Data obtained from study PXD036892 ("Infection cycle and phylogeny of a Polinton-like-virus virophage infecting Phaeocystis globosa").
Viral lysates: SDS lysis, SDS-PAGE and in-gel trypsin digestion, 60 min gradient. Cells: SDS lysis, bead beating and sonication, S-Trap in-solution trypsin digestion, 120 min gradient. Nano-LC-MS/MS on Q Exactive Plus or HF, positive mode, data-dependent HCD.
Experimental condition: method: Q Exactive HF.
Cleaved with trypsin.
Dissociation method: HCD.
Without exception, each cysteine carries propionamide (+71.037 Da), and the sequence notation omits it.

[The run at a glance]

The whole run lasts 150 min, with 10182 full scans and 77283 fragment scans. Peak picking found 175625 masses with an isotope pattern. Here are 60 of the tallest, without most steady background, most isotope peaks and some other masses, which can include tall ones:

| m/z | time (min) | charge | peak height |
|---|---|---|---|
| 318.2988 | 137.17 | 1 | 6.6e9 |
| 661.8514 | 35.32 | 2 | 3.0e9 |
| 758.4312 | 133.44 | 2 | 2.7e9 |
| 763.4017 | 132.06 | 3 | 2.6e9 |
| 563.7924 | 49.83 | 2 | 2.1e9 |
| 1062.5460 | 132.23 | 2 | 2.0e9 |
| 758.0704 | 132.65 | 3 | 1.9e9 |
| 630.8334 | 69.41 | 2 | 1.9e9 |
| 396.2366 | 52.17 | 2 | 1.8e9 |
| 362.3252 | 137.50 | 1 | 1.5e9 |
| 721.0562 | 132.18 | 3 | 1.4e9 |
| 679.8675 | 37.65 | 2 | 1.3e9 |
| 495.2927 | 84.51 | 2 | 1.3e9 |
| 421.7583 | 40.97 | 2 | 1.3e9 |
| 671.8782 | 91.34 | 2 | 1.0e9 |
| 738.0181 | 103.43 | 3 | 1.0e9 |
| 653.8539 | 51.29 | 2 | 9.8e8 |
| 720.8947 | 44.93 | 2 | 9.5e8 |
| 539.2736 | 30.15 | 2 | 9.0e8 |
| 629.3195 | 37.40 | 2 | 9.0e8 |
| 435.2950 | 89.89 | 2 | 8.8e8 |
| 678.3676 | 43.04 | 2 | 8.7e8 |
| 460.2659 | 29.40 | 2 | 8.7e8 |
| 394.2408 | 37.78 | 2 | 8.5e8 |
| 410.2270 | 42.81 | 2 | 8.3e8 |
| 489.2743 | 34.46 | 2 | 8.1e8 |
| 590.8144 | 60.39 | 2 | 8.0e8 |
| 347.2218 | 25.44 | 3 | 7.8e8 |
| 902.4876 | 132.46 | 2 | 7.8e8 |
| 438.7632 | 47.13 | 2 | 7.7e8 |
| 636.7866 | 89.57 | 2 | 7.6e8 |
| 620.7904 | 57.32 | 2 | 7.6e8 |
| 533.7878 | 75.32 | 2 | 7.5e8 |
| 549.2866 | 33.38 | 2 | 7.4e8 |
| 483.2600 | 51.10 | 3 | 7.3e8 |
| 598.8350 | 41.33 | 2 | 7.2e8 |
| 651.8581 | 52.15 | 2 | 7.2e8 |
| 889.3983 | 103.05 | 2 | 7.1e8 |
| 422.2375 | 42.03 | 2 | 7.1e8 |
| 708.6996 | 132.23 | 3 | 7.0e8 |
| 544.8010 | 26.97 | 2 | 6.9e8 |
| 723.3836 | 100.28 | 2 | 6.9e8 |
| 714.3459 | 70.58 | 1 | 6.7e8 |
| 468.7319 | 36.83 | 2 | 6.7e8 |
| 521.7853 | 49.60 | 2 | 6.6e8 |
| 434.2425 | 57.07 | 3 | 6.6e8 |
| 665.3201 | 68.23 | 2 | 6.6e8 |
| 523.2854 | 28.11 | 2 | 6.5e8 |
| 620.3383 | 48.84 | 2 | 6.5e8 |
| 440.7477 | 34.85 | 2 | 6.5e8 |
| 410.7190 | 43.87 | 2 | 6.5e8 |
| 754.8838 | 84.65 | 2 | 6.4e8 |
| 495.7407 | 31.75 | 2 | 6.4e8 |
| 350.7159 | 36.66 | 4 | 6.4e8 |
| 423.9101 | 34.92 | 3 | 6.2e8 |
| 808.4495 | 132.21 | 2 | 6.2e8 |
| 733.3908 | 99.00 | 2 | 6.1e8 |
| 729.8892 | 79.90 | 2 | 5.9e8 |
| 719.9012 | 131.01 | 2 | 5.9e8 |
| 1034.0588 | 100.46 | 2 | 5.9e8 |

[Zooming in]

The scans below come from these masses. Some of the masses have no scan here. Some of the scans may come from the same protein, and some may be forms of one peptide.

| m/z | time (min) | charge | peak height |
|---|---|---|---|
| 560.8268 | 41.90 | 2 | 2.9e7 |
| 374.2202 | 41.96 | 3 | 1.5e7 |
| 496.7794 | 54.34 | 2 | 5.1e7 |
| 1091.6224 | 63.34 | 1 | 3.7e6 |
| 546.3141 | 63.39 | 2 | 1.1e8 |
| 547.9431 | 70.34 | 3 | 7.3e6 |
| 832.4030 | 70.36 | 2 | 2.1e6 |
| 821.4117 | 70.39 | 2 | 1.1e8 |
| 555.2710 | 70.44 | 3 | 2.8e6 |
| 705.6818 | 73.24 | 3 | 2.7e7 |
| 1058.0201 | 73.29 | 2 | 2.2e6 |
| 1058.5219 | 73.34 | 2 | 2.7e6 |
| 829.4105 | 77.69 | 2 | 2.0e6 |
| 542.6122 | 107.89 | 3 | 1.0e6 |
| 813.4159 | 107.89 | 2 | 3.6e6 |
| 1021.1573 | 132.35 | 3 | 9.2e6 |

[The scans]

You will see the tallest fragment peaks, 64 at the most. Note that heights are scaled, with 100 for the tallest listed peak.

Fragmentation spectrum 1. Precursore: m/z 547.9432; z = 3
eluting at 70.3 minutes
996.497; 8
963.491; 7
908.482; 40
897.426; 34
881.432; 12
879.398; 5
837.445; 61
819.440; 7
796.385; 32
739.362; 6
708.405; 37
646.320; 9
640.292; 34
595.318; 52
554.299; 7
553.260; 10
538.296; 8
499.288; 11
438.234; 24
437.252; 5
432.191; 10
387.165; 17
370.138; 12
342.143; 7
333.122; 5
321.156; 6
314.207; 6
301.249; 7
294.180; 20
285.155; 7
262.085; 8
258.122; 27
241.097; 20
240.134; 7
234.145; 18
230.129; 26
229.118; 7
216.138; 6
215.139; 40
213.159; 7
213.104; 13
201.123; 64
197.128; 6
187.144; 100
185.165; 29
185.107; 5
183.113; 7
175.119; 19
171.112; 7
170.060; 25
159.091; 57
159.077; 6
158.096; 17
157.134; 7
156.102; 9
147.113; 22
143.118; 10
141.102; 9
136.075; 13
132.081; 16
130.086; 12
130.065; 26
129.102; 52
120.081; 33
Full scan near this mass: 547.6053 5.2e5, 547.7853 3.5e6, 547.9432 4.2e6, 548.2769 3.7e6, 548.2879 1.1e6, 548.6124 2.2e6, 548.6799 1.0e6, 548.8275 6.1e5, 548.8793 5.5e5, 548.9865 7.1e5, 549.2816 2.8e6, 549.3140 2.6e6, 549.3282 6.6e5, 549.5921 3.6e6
Peptide candidates:
  TLVANM[Oxidation]VTGVSDGFSK [0.99]
Source protein: Large ribosomal subunit protein uL6c (rpl6, R9ZVK2, Phaeocystis globosa)
Annotation: 120.081 [immonium F]; 129.102 [y1-H2O+]; 130.086 [y1-NH3+]; 147.113 [y1+]; 187.144 [a2+]; 197.128 [b2-H2O+]; 215.139 [b2+]; 234.145 [y2+]; 285.155 [internal VAN]; 314.207 [b3+]; 333.122 [internal ANM[Oxidation]]; 432.191 [internal VANM[Oxidation]]; 438.234 [y4+]; 499.288 [b5+]; 553.260 [y5+]; 640.292 [y6+]; 646.320 [b6+]; 739.362 [y7+]; 796.385 [y8+]; 897.426 [y9+]; 996.497 [y10+]
Likely co-fragmented peptide: WAELGTVYR (2+, m/z 547.79): 175.119 [y1+]; 258.122 [b2+]; 387.165 [b3+]; 437.252 [y3+]; 538.296 [y4+]; 595.318 [y5+]; 708.405 [y6+]; 837.445 [y7+]; 908.482 [y8+]

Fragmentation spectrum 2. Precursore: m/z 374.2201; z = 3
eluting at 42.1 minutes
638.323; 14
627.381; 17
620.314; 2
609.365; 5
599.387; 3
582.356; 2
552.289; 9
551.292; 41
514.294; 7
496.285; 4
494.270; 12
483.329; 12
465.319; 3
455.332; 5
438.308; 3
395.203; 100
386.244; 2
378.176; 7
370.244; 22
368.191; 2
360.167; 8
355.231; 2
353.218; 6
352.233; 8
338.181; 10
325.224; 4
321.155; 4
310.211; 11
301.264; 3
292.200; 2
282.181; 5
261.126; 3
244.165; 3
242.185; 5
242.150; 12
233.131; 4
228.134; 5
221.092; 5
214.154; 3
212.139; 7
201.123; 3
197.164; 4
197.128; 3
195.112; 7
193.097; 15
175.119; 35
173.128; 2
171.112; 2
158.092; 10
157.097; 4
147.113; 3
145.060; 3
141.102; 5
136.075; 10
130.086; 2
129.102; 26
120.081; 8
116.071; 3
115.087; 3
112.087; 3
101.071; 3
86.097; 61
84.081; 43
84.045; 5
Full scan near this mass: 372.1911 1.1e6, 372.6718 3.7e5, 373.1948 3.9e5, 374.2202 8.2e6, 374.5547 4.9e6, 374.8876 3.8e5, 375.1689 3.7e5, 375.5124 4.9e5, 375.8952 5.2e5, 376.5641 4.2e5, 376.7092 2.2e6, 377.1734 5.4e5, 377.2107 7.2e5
Peptide candidates:
  KLQISGVGYR [0.99]
Source protein: Large ribosomal subunit protein uL6c (rpl6, R9ZVK2, Phaeocystis globosa)
Annotation: 84.045 [immonium Q-NH3]; 84.081 [immonium K-NH3]; 86.097 [immonium L/I]; 101.071 [immonium Q]; 112.087 [immonium R-NH3]; 129.102 [internal GV-CO]; 136.075 [immonium Y]; 145.060 [internal SG]; 157.097 [internal GV]; 158.092 [y1-NH3+]; 173.128 [internal IS-CO]; 175.119 [y1+]; 193.097 [internal GY-CO]; 201.123 [internal IS]; 214.154 [internal LQ-CO]; 221.092 [internal GY]; 242.150 [internal LQ]; 242.185 [b2+]; 321.155 [y2-NH3+]; 338.181 [y2+]; 352.233 [b3-H2O+]; 353.218 [b3-NH3+]; 355.231 [internal LQI]; 370.244 [b3+]; 378.176 [y3-NH3+]; 395.203 [y3+]; 455.332 [a4+]; 465.319 [b4-H2O+]; 483.329 [b4+]; 494.270 [y4+]; 551.292 [y5+]; 599.387 [a6+]; 609.365 [b6-H2O+]; 620.314 [y6-H2O+]; 627.381 [b6+]; 638.323 [y6+]

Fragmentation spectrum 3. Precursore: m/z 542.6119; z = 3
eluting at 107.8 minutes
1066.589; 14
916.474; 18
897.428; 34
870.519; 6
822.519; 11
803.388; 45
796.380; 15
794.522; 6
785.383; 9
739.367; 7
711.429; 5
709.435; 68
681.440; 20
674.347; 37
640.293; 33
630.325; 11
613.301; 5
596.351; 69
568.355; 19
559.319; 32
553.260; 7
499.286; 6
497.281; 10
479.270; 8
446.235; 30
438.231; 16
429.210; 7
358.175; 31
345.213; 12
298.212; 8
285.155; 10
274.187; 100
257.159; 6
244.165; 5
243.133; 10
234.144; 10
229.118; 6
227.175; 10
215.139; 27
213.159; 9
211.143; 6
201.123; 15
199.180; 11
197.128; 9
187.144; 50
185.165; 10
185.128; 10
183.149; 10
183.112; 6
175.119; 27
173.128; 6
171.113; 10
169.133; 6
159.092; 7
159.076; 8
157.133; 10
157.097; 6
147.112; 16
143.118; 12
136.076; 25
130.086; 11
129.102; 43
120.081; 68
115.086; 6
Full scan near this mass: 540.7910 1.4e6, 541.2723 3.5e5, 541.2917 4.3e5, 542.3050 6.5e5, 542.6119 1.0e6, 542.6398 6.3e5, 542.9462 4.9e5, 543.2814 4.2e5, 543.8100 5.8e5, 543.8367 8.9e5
Compared with scan 1, the neutral mass is about 15.99 Da lighter. Recurring here: scan 1's b5+, y1+, y2+, y4+, y5+, y6+, y8+ and y9+. Moved by the same mass: scan 1's b6+ to 630.325.
Peptide candidates:
  TLVANMVTGVSDGFSK [0.99]
Source protein: Large ribosomal subunit protein uL6c (rpl6, R9ZVK2, Phaeocystis globosa)
Annotation: 120.081 [immonium F]; 129.102 [y1-H2O+]; 130.086 [y1-NH3+]; 147.112 [y1+]; 187.144 [a2+]; 197.128 [b2-H2O+]; 215.139 [b2+]; 234.144 [y2+]; 285.155 [internal VAN]; 438.231 [y4+]; 499.286 [b5+]; 553.260 [y5+]; 613.301 [b6-NH3+]; 630.325 [b6+]; 640.293 [y6+]; 796.380 [y8+]; 897.428 [y9+]

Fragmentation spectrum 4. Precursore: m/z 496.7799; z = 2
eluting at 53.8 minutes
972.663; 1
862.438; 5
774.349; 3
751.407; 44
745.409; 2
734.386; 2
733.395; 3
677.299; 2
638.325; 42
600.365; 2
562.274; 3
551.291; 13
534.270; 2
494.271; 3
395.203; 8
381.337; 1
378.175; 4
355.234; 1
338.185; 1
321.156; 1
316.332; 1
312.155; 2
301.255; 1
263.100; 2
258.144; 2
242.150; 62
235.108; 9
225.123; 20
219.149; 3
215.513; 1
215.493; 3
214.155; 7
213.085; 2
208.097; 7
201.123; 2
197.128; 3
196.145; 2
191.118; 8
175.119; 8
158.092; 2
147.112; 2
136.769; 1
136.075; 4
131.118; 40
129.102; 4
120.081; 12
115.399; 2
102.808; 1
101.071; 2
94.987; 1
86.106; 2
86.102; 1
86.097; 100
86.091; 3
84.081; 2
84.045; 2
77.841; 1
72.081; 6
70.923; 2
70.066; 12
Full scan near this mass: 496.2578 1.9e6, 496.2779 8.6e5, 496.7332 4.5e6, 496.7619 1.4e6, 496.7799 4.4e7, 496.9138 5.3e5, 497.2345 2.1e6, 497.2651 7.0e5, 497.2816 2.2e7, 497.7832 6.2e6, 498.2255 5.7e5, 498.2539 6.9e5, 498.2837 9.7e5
Against scan 2, the neutral mass is about 128.09 Da lighter. The peaks in common include scan 2's y1+, y2+, y3+, y4+, y5+ and y6+. Shifted by that mass: that scan's b3+ to 242.150 (b2+ here), b4+ to 355.234 (b3+ here).
Peptide candidates:
  LQISGVGYR [0.99]
Source protein: Large ribosomal subunit protein uL6c (rpl6, R9ZVK2, Phaeocystis globosa)
Annotation: 72.081 [immonium V]; 84.045 [immonium Q-NH3]; 86.097 [immonium L/I]; 101.071 [immonium Q]; 136.075 [immonium Y]; 158.092 [y1-NH3+]; 175.119 [y1+]; 201.123 [internal IS]; 214.155 [a2+]; 225.123 [b2-NH3+]; 242.150 [b2+]; 258.144 [internal ISG]; 321.156 [y2-NH3+]; 338.185 [y2+]; 355.234 [b3+]; 378.175 [y3-NH3+]; 395.203 [y3+]; 494.271 [y4+]; 534.270 [y5-NH3+]; 551.291 [y5+]; 638.325 [y6+]; 733.395 [y7-H2O+]; 734.386 [y7-NH3+]; 751.407 [y7+]; 862.438 [y8-NH3+]

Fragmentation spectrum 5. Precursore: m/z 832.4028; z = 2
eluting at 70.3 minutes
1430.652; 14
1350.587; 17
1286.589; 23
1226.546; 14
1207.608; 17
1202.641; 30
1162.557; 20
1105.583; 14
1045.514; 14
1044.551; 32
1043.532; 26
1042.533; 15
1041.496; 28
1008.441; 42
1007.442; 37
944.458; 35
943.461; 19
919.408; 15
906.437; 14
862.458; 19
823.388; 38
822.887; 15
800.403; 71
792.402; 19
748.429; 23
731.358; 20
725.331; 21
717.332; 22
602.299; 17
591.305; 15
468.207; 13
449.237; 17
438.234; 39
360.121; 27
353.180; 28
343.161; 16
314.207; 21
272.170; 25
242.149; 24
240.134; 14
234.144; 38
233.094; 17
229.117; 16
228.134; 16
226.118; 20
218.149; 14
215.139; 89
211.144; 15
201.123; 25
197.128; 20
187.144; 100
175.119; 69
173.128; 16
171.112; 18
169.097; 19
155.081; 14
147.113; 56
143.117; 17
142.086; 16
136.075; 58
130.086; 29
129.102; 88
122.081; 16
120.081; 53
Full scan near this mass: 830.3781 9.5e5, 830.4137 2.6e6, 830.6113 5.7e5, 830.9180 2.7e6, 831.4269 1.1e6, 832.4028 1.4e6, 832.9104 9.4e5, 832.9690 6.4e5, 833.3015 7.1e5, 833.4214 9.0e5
Peptide candidates:
  TLVANM[Oxidation]VTGVSDGFSK plus a sodium ion in place of a proton (+21.982 Da), site not determined [0.40]
  something else [0.60]
Source protein: Large ribosomal subunit protein uL6c (rpl6, R9ZVK2, Phaeocystis globosa), if the peptide is right
Annotation: 120.081 [immonium F]; 129.102 [y1-H2O+]; 130.086 [y1-NH3+]; 147.113 [y1+]; 187.144 [a2+]; 197.128 [b2-H2O+]; 215.139 [b2+]; 234.144 [y2+]; 314.207 [b3+]; 438.234 [y4+]; 725.331 [y14++]; 800.403 [precursor-CH4SO++]; 823.388 [precursor-H2O++]; 919.408 [y9+]; 1226.546 [b12+]; 1286.589 [y13-CH4SO+]; 1350.587 [y13+]; 1430.652 [b14+]

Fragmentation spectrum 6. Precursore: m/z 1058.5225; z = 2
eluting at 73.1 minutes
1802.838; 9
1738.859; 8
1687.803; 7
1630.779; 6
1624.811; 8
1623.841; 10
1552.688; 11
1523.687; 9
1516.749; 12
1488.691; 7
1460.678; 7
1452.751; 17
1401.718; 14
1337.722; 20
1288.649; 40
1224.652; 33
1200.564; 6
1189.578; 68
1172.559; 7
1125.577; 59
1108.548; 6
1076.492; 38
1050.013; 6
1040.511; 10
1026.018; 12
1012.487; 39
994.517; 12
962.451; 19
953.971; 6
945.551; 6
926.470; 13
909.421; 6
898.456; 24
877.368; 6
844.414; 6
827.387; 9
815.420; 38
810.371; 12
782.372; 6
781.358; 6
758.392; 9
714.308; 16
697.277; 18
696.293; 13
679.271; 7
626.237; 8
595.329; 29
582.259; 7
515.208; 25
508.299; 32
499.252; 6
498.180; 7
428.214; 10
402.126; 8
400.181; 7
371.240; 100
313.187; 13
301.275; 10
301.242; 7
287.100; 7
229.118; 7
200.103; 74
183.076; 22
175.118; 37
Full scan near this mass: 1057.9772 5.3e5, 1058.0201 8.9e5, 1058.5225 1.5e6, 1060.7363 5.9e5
Peptide candidates:
  AQLDGNDLVLNM[Oxidation]GYSHPVR as its M+1 isotope [0.99]
Source protein: Large ribosomal subunit protein uL6c (rpl6, R9ZVK2, Phaeocystis globosa)
Annotation: 175.118 [y1+]; 183.076 [b2-NH3+]; 200.103 [b2+]; 229.118 [internal LD]; 287.100 [internal DGN]; 313.187 [b3+]; 371.240 [y3+]; 400.181 [internal LDGN]; 402.126 [internal DGND]; 428.214 [b4+]; 508.299 [y4+]; 582.259 [b6-NH3+]; 595.329 [y5+]; 696.293 [b7-H2O+]; 697.277 [b7-NH3+]; 714.308 [b7+]; 758.392 [y6+]; 810.371 [b8-NH3+]; 815.420 [y7+]; 827.387 [b8+]; 844.414 [y15++]; 898.456 [a9+]; 909.421 [b9-NH3+]; 926.470 [b9+]; 962.451 [y8+]; 1012.487 [y9-CH4SO+]; 1026.018 [precursor-CH4SO++]; 1076.492 [y9+]; 1125.577 [y10-CH4SO+]; 1172.559 [y10-NH3+]; 1189.578 [y10+]; 1224.652 [y11-CH4SO+]; 1288.649 [y11+]; 1337.722 [y12-CH4SO+]; 1401.718 [y12+]; 1452.751 [y13-CH4SO+]; 1516.749 [y13+]; 1630.779 [y14+]; 1687.803 [y15+]; 1738.859 [y16-CH4SO+]; 1802.838 [y16+]

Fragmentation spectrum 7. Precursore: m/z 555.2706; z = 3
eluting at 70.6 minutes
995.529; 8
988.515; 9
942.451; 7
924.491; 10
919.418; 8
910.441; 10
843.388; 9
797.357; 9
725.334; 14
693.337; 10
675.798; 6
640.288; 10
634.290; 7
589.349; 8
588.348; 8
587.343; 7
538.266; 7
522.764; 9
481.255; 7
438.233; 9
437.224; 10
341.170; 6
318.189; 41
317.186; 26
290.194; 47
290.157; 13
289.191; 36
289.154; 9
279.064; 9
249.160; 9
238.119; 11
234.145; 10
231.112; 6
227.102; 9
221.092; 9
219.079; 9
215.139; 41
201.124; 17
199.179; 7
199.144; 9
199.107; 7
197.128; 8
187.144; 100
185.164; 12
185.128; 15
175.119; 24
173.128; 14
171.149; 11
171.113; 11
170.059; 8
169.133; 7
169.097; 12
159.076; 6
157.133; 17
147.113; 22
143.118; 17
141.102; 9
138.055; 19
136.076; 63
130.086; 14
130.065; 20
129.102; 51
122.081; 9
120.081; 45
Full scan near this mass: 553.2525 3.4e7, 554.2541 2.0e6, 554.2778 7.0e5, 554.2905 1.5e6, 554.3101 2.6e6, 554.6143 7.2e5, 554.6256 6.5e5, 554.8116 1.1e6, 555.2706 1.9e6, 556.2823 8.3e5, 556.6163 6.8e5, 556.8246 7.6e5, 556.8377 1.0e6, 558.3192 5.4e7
Peptide candidates:
  TLVANM[Oxidation]VTGVSDGFSK with a sodium ion in place of a proton (+21.982 Da) (unlocalised) [0.40]
  something else [0.60]
Source protein: Large ribosomal subunit protein uL6c (rpl6, R9ZVK2, Phaeocystis globosa), if the peptide is right
Annotation: 120.081 [immonium F]; 129.102 [y1-H2O+]; 130.086 [y1-NH3+]; 147.113 [y1+]; 187.144 [a2+]; 197.128 [b2-H2O+]; 215.139 [b2+]; 234.145 [y2+]; 438.233 [y4+]; 640.288 [y12++]; 675.798 [y13++]; 693.337 [y14-CH4SO++]; 725.334 [y14++]; 919.418 [y9+]

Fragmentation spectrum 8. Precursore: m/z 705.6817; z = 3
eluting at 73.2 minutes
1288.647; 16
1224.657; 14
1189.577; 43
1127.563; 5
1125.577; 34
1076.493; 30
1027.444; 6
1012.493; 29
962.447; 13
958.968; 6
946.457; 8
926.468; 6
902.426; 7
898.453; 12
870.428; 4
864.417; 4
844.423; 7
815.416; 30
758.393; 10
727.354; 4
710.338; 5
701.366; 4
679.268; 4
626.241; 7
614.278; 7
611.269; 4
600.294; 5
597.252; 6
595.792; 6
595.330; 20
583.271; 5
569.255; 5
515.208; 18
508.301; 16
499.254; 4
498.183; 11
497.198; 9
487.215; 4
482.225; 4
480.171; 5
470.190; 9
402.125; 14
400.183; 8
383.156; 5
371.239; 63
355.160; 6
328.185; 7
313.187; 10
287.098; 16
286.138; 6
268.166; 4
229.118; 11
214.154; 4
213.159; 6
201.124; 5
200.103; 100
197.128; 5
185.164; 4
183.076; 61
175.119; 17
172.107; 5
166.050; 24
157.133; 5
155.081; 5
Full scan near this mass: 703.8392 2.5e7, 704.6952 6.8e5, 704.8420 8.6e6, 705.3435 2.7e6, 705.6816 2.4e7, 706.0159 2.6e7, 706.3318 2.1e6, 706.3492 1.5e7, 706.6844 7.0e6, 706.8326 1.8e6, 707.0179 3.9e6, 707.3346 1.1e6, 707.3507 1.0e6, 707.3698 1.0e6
Peptide candidates:
  AQLDGNDLVLNM[Oxidation]GYSHPVR [0.99]
Source protein: Large ribosomal subunit protein uL6c (rpl6, R9ZVK2, Phaeocystis globosa)
Annotation: 172.107 [a2+]; 175.119 [y1+]; 183.076 [b2-NH3+]; 185.164 [internal LV-CO]; 197.128 [internal PV]; 200.103 [b2+]; 201.124 [internal LD-CO]; 213.159 [internal LV]; 229.118 [internal LD]; 286.138 [internal LDG]; 287.098 [internal DGN]; 313.187 [b3+]; 328.185 [internal DLV]; 371.239 [y3+]; 400.183 [internal LDGN]; 402.125 [internal DGND]; 508.301 [y4+]; 595.330 [y5+]; 701.366 [y12++]; 758.393 [y6+]; 815.416 [y7+]; 898.453 [y8-CH4SO+]; 962.447 [y8+]; 1012.493 [y9-CH4SO+]; 1076.493 [y9+]; 1125.577 [y10-CH4SO+]; 1189.577 [y10+]; 1288.647 [y11+]

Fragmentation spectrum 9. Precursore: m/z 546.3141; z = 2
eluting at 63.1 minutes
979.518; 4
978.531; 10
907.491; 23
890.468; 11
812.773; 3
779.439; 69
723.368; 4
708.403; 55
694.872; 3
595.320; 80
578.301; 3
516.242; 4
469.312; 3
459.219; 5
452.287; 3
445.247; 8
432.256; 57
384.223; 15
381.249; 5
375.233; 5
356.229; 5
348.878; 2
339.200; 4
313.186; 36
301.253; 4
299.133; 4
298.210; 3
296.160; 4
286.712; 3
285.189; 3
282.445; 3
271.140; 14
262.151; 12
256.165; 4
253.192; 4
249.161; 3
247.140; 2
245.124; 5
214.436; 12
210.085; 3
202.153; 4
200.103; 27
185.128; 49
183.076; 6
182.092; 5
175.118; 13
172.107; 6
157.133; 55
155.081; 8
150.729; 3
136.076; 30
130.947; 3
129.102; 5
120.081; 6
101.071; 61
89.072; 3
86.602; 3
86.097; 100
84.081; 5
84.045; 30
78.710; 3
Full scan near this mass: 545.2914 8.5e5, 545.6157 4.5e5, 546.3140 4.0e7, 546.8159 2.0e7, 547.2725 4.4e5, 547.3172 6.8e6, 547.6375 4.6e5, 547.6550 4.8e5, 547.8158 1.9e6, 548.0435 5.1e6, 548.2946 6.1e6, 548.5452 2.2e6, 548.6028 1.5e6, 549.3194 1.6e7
Peptide candidates:
  LAQALYGLSR [0.99]
Source protein: Large ribosomal subunit protein uL6c (rpl6, R9ZVK2, Phaeocystis globosa)
Annotation: 84.045 [immonium Q-NH3]; 86.097 [immonium L/I]; 101.071 [immonium Q]; 136.076 [immonium Y]; 157.133 [a2+]; 172.107 [internal AQ-CO]; 175.118 [y1+]; 185.128 [b2+]; 200.103 [internal AQ]; 245.124 [y2-NH3+]; 262.151 [y2+]; 271.140 [internal AQA]; 285.189 [a3+]; 296.160 [b3-NH3+]; 313.186 [b3+]; 356.229 [a4+]; 375.233 [y3+]; 384.223 [b4+]; 432.256 [y4+]; 445.247 [y8-H2O++]; 595.320 [y5+]; 708.403 [y6+]; 779.439 [y7+]; 890.468 [y8-NH3+]; 907.491 [y8+]; 978.531 [y9+]

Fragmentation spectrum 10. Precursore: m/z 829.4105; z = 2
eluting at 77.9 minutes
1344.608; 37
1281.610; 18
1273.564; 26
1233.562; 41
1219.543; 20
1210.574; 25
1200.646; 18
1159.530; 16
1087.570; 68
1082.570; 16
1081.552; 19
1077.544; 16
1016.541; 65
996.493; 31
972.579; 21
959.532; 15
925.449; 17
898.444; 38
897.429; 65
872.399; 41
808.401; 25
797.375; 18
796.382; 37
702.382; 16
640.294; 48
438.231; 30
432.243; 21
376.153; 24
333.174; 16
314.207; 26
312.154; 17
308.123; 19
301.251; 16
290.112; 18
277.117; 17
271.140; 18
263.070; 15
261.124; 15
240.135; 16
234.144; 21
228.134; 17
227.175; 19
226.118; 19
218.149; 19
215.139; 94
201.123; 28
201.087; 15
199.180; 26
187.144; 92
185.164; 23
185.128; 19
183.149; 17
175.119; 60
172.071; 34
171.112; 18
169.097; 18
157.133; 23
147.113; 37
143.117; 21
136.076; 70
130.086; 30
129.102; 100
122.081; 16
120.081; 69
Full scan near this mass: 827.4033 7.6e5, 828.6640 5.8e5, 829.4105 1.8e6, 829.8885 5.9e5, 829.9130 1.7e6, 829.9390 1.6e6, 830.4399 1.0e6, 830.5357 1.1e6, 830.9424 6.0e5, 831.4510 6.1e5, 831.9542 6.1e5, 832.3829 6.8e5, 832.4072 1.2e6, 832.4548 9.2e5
Relative to scan 3, the neutral mass is about 31.99 Da heavier. Recurring here: scan 3's b2+, y1+, y2+, y4+, y6+, y8+ and y9+.
Peptide candidates:
  TLVANM[Dioxidation]VTGVSDGFSK [0.90]
Source protein: Large ribosomal subunit protein uL6c (rpl6, R9ZVK2, Phaeocystis globosa)
Annotation: 120.081 [immonium F]; 129.102 [y1-H2O+]; 130.086 [y1-NH3+]; 147.113 [y1+]; 187.144 [a2+]; 215.139 [b2+]; 234.144 [y2+]; 314.207 [b3+]; 438.231 [y4+]; 640.294 [y6+]; 796.382 [y8+]; 897.429 [y9+]; 996.493 [y10+]; 1159.530 [y11+]; 1273.564 [y12+]; 1344.608 [y13+]

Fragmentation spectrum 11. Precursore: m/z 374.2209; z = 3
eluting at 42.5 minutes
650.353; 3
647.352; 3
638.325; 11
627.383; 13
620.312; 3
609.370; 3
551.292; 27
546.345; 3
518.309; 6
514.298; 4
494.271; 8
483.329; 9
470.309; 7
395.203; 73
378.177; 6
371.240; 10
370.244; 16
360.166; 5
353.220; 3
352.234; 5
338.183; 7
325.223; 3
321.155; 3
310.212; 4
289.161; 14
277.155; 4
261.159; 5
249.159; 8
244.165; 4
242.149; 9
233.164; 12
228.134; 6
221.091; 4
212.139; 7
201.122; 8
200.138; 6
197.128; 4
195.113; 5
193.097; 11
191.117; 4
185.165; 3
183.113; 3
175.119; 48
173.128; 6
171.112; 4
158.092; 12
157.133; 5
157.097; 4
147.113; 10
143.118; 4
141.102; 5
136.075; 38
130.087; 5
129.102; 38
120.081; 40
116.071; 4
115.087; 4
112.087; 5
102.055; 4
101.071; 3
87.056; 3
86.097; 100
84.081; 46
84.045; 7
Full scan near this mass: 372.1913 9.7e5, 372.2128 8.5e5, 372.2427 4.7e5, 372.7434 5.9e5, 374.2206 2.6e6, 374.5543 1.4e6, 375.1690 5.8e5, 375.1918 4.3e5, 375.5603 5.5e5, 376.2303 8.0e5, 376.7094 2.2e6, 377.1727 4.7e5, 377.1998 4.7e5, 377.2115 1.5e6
The same precursor as scan 2 and at about the same time. Shared peaks include that scan's b4+, b6+, y1+, y2+, y3+, y4+, y5+ and y6+.
Peptide candidates:
  KLQISGVGYR [0.99]
Source protein: Large ribosomal subunit protein uL6c (rpl6, R9ZVK2, Phaeocystis globosa)
Annotation: 84.045 [immonium Q-NH3]; 84.081 [immonium K-NH3]; 86.097 [immonium L/I]; 101.071 [immonium Q]; 112.087 [immonium R-NH3]; 129.102 [internal GV-CO]; 136.075 [immonium Y]; 157.097 [internal GV]; 158.092 [y1-NH3+]; 173.128 [internal IS-CO]; 175.119 [y1+]; 183.113 [internal IS-H2O]; 193.097 [internal GY-CO]; 201.122 [internal IS]; 221.091 [internal GY]; 233.164 [b4-H2O++]; 242.149 [internal LQ]; 321.155 [y2-NH3+]; 338.183 [y2+]; 352.234 [b3-H2O+]; 353.220 [b3-NH3+]; 370.244 [b3+]; 378.177 [y3-NH3+]; 395.203 [y3+]; 483.329 [b4+]; 494.271 [y4+]; 551.292 [y5+]; 609.370 [b6-H2O+]; 620.312 [y6-H2O+]; 627.383 [b6+]; 638.325 [y6+]

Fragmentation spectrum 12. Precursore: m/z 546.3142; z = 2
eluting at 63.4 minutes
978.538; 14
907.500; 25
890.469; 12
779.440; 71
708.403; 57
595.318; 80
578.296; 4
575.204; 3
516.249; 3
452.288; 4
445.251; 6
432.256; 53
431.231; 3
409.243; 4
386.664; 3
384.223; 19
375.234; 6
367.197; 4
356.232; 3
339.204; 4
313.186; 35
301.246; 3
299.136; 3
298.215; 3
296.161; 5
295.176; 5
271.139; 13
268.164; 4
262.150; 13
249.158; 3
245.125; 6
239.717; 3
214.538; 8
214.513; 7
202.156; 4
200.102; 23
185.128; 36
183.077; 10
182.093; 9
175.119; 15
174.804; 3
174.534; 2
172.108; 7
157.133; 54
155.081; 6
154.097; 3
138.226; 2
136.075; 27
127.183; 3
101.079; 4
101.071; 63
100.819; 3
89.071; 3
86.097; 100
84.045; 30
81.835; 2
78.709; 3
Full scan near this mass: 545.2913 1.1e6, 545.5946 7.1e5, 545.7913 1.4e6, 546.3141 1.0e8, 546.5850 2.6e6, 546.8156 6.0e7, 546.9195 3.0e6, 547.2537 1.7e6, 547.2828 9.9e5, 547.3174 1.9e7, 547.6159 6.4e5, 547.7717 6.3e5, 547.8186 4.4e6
The same precursor as scan 9 and at about the same time. The peaks in common include that scan's y2+, y3+, y4+, y5+, y6+, y7+, y8+ and y9+.
Peptide candidates:
  LAQALYGLSR [0.99]
Source protein: Large ribosomal subunit protein uL6c (rpl6, R9ZVK2, Phaeocystis globosa)
Annotation: 84.045 [immonium Q-NH3]; 86.097 [immonium L/I]; 101.071 [immonium Q]; 136.075 [immonium Y]; 157.133 [a2+]; 172.108 [internal AQ-CO]; 175.119 [y1+]; 185.128 [b2+]; 200.102 [internal AQ]; 245.125 [y2-NH3+]; 262.150 [y2+]; 271.139 [internal AQA]; 295.176 [b3-H2O+]; 296.161 [b3-NH3+]; 313.186 [b3+]; 367.197 [b4-NH3+]; 375.234 [y3+]; 384.223 [b4+]; 432.256 [y4+]; 445.251 [y8-H2O++]; 578.296 [y5-NH3+]; 595.318 [y5+]; 708.403 [y6+]; 779.440 [y7+]; 890.469 [y8-NH3+]; 907.500 [y8+]; 978.538 [y9+]

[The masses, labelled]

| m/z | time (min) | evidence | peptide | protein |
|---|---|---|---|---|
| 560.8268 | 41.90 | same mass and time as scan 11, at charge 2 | KLQISGVGYR | rpl6 |
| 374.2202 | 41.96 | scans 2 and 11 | KLQISGVGYR | rpl6 |
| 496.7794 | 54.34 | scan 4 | LQISGVGYR | rpl6 |
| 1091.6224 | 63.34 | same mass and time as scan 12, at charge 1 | LAQALYGLSR | rpl6 |
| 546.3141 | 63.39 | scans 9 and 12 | LAQALYGLSR | rpl6 |
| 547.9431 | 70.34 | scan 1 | TLVANM[Oxidation]VTGVSDGFSK | rpl6 |
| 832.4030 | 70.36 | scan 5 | TLVANM[Oxidation]VTGVSDGFSK with a sodium ion in place of a proton (+21.982 Da); the site is not settled (only a guess) | rpl6, if the peptide is right |
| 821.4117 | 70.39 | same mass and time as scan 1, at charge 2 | TLVANM[Oxidation]VTGVSDGFSK | rpl6 |
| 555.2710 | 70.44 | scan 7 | TLVANM[Oxidation]VTGVSDGFSK with a sodium ion in place of a proton (+21.982 Da) (unlocalised) (only a guess) | rpl6, if the peptide is right |
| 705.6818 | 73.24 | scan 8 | AQLDGNDLVLNM[Oxidation]GYSHPVR | rpl6 |
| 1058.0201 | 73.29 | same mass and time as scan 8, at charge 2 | AQLDGNDLVLNM[Oxidation]GYSHPVR | rpl6 |
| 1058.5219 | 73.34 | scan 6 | AQLDGNDLVLNM[Oxidation]GYSHPVR as its M+1 isotope | rpl6 |
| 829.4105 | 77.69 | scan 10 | TLVANM[Dioxidation]VTGVSDGFSK | rpl6 |
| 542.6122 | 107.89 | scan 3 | TLVANMVTGVSDGFSK | rpl6 |
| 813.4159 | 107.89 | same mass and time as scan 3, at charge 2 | TLVANMVTGVSDGFSK | rpl6 |
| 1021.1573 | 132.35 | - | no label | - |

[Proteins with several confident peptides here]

- Scans 1, 2, 3, 4, 6, 8, 9, 10, 11 and 12: 5 peptides of Large ribosomal subunit protein uL6c (rpl6, R9ZVK2, Phaeocystis globosa). These scans cover residues 62-116 of its 180 residues. Scans 5 and 7 may belong here too.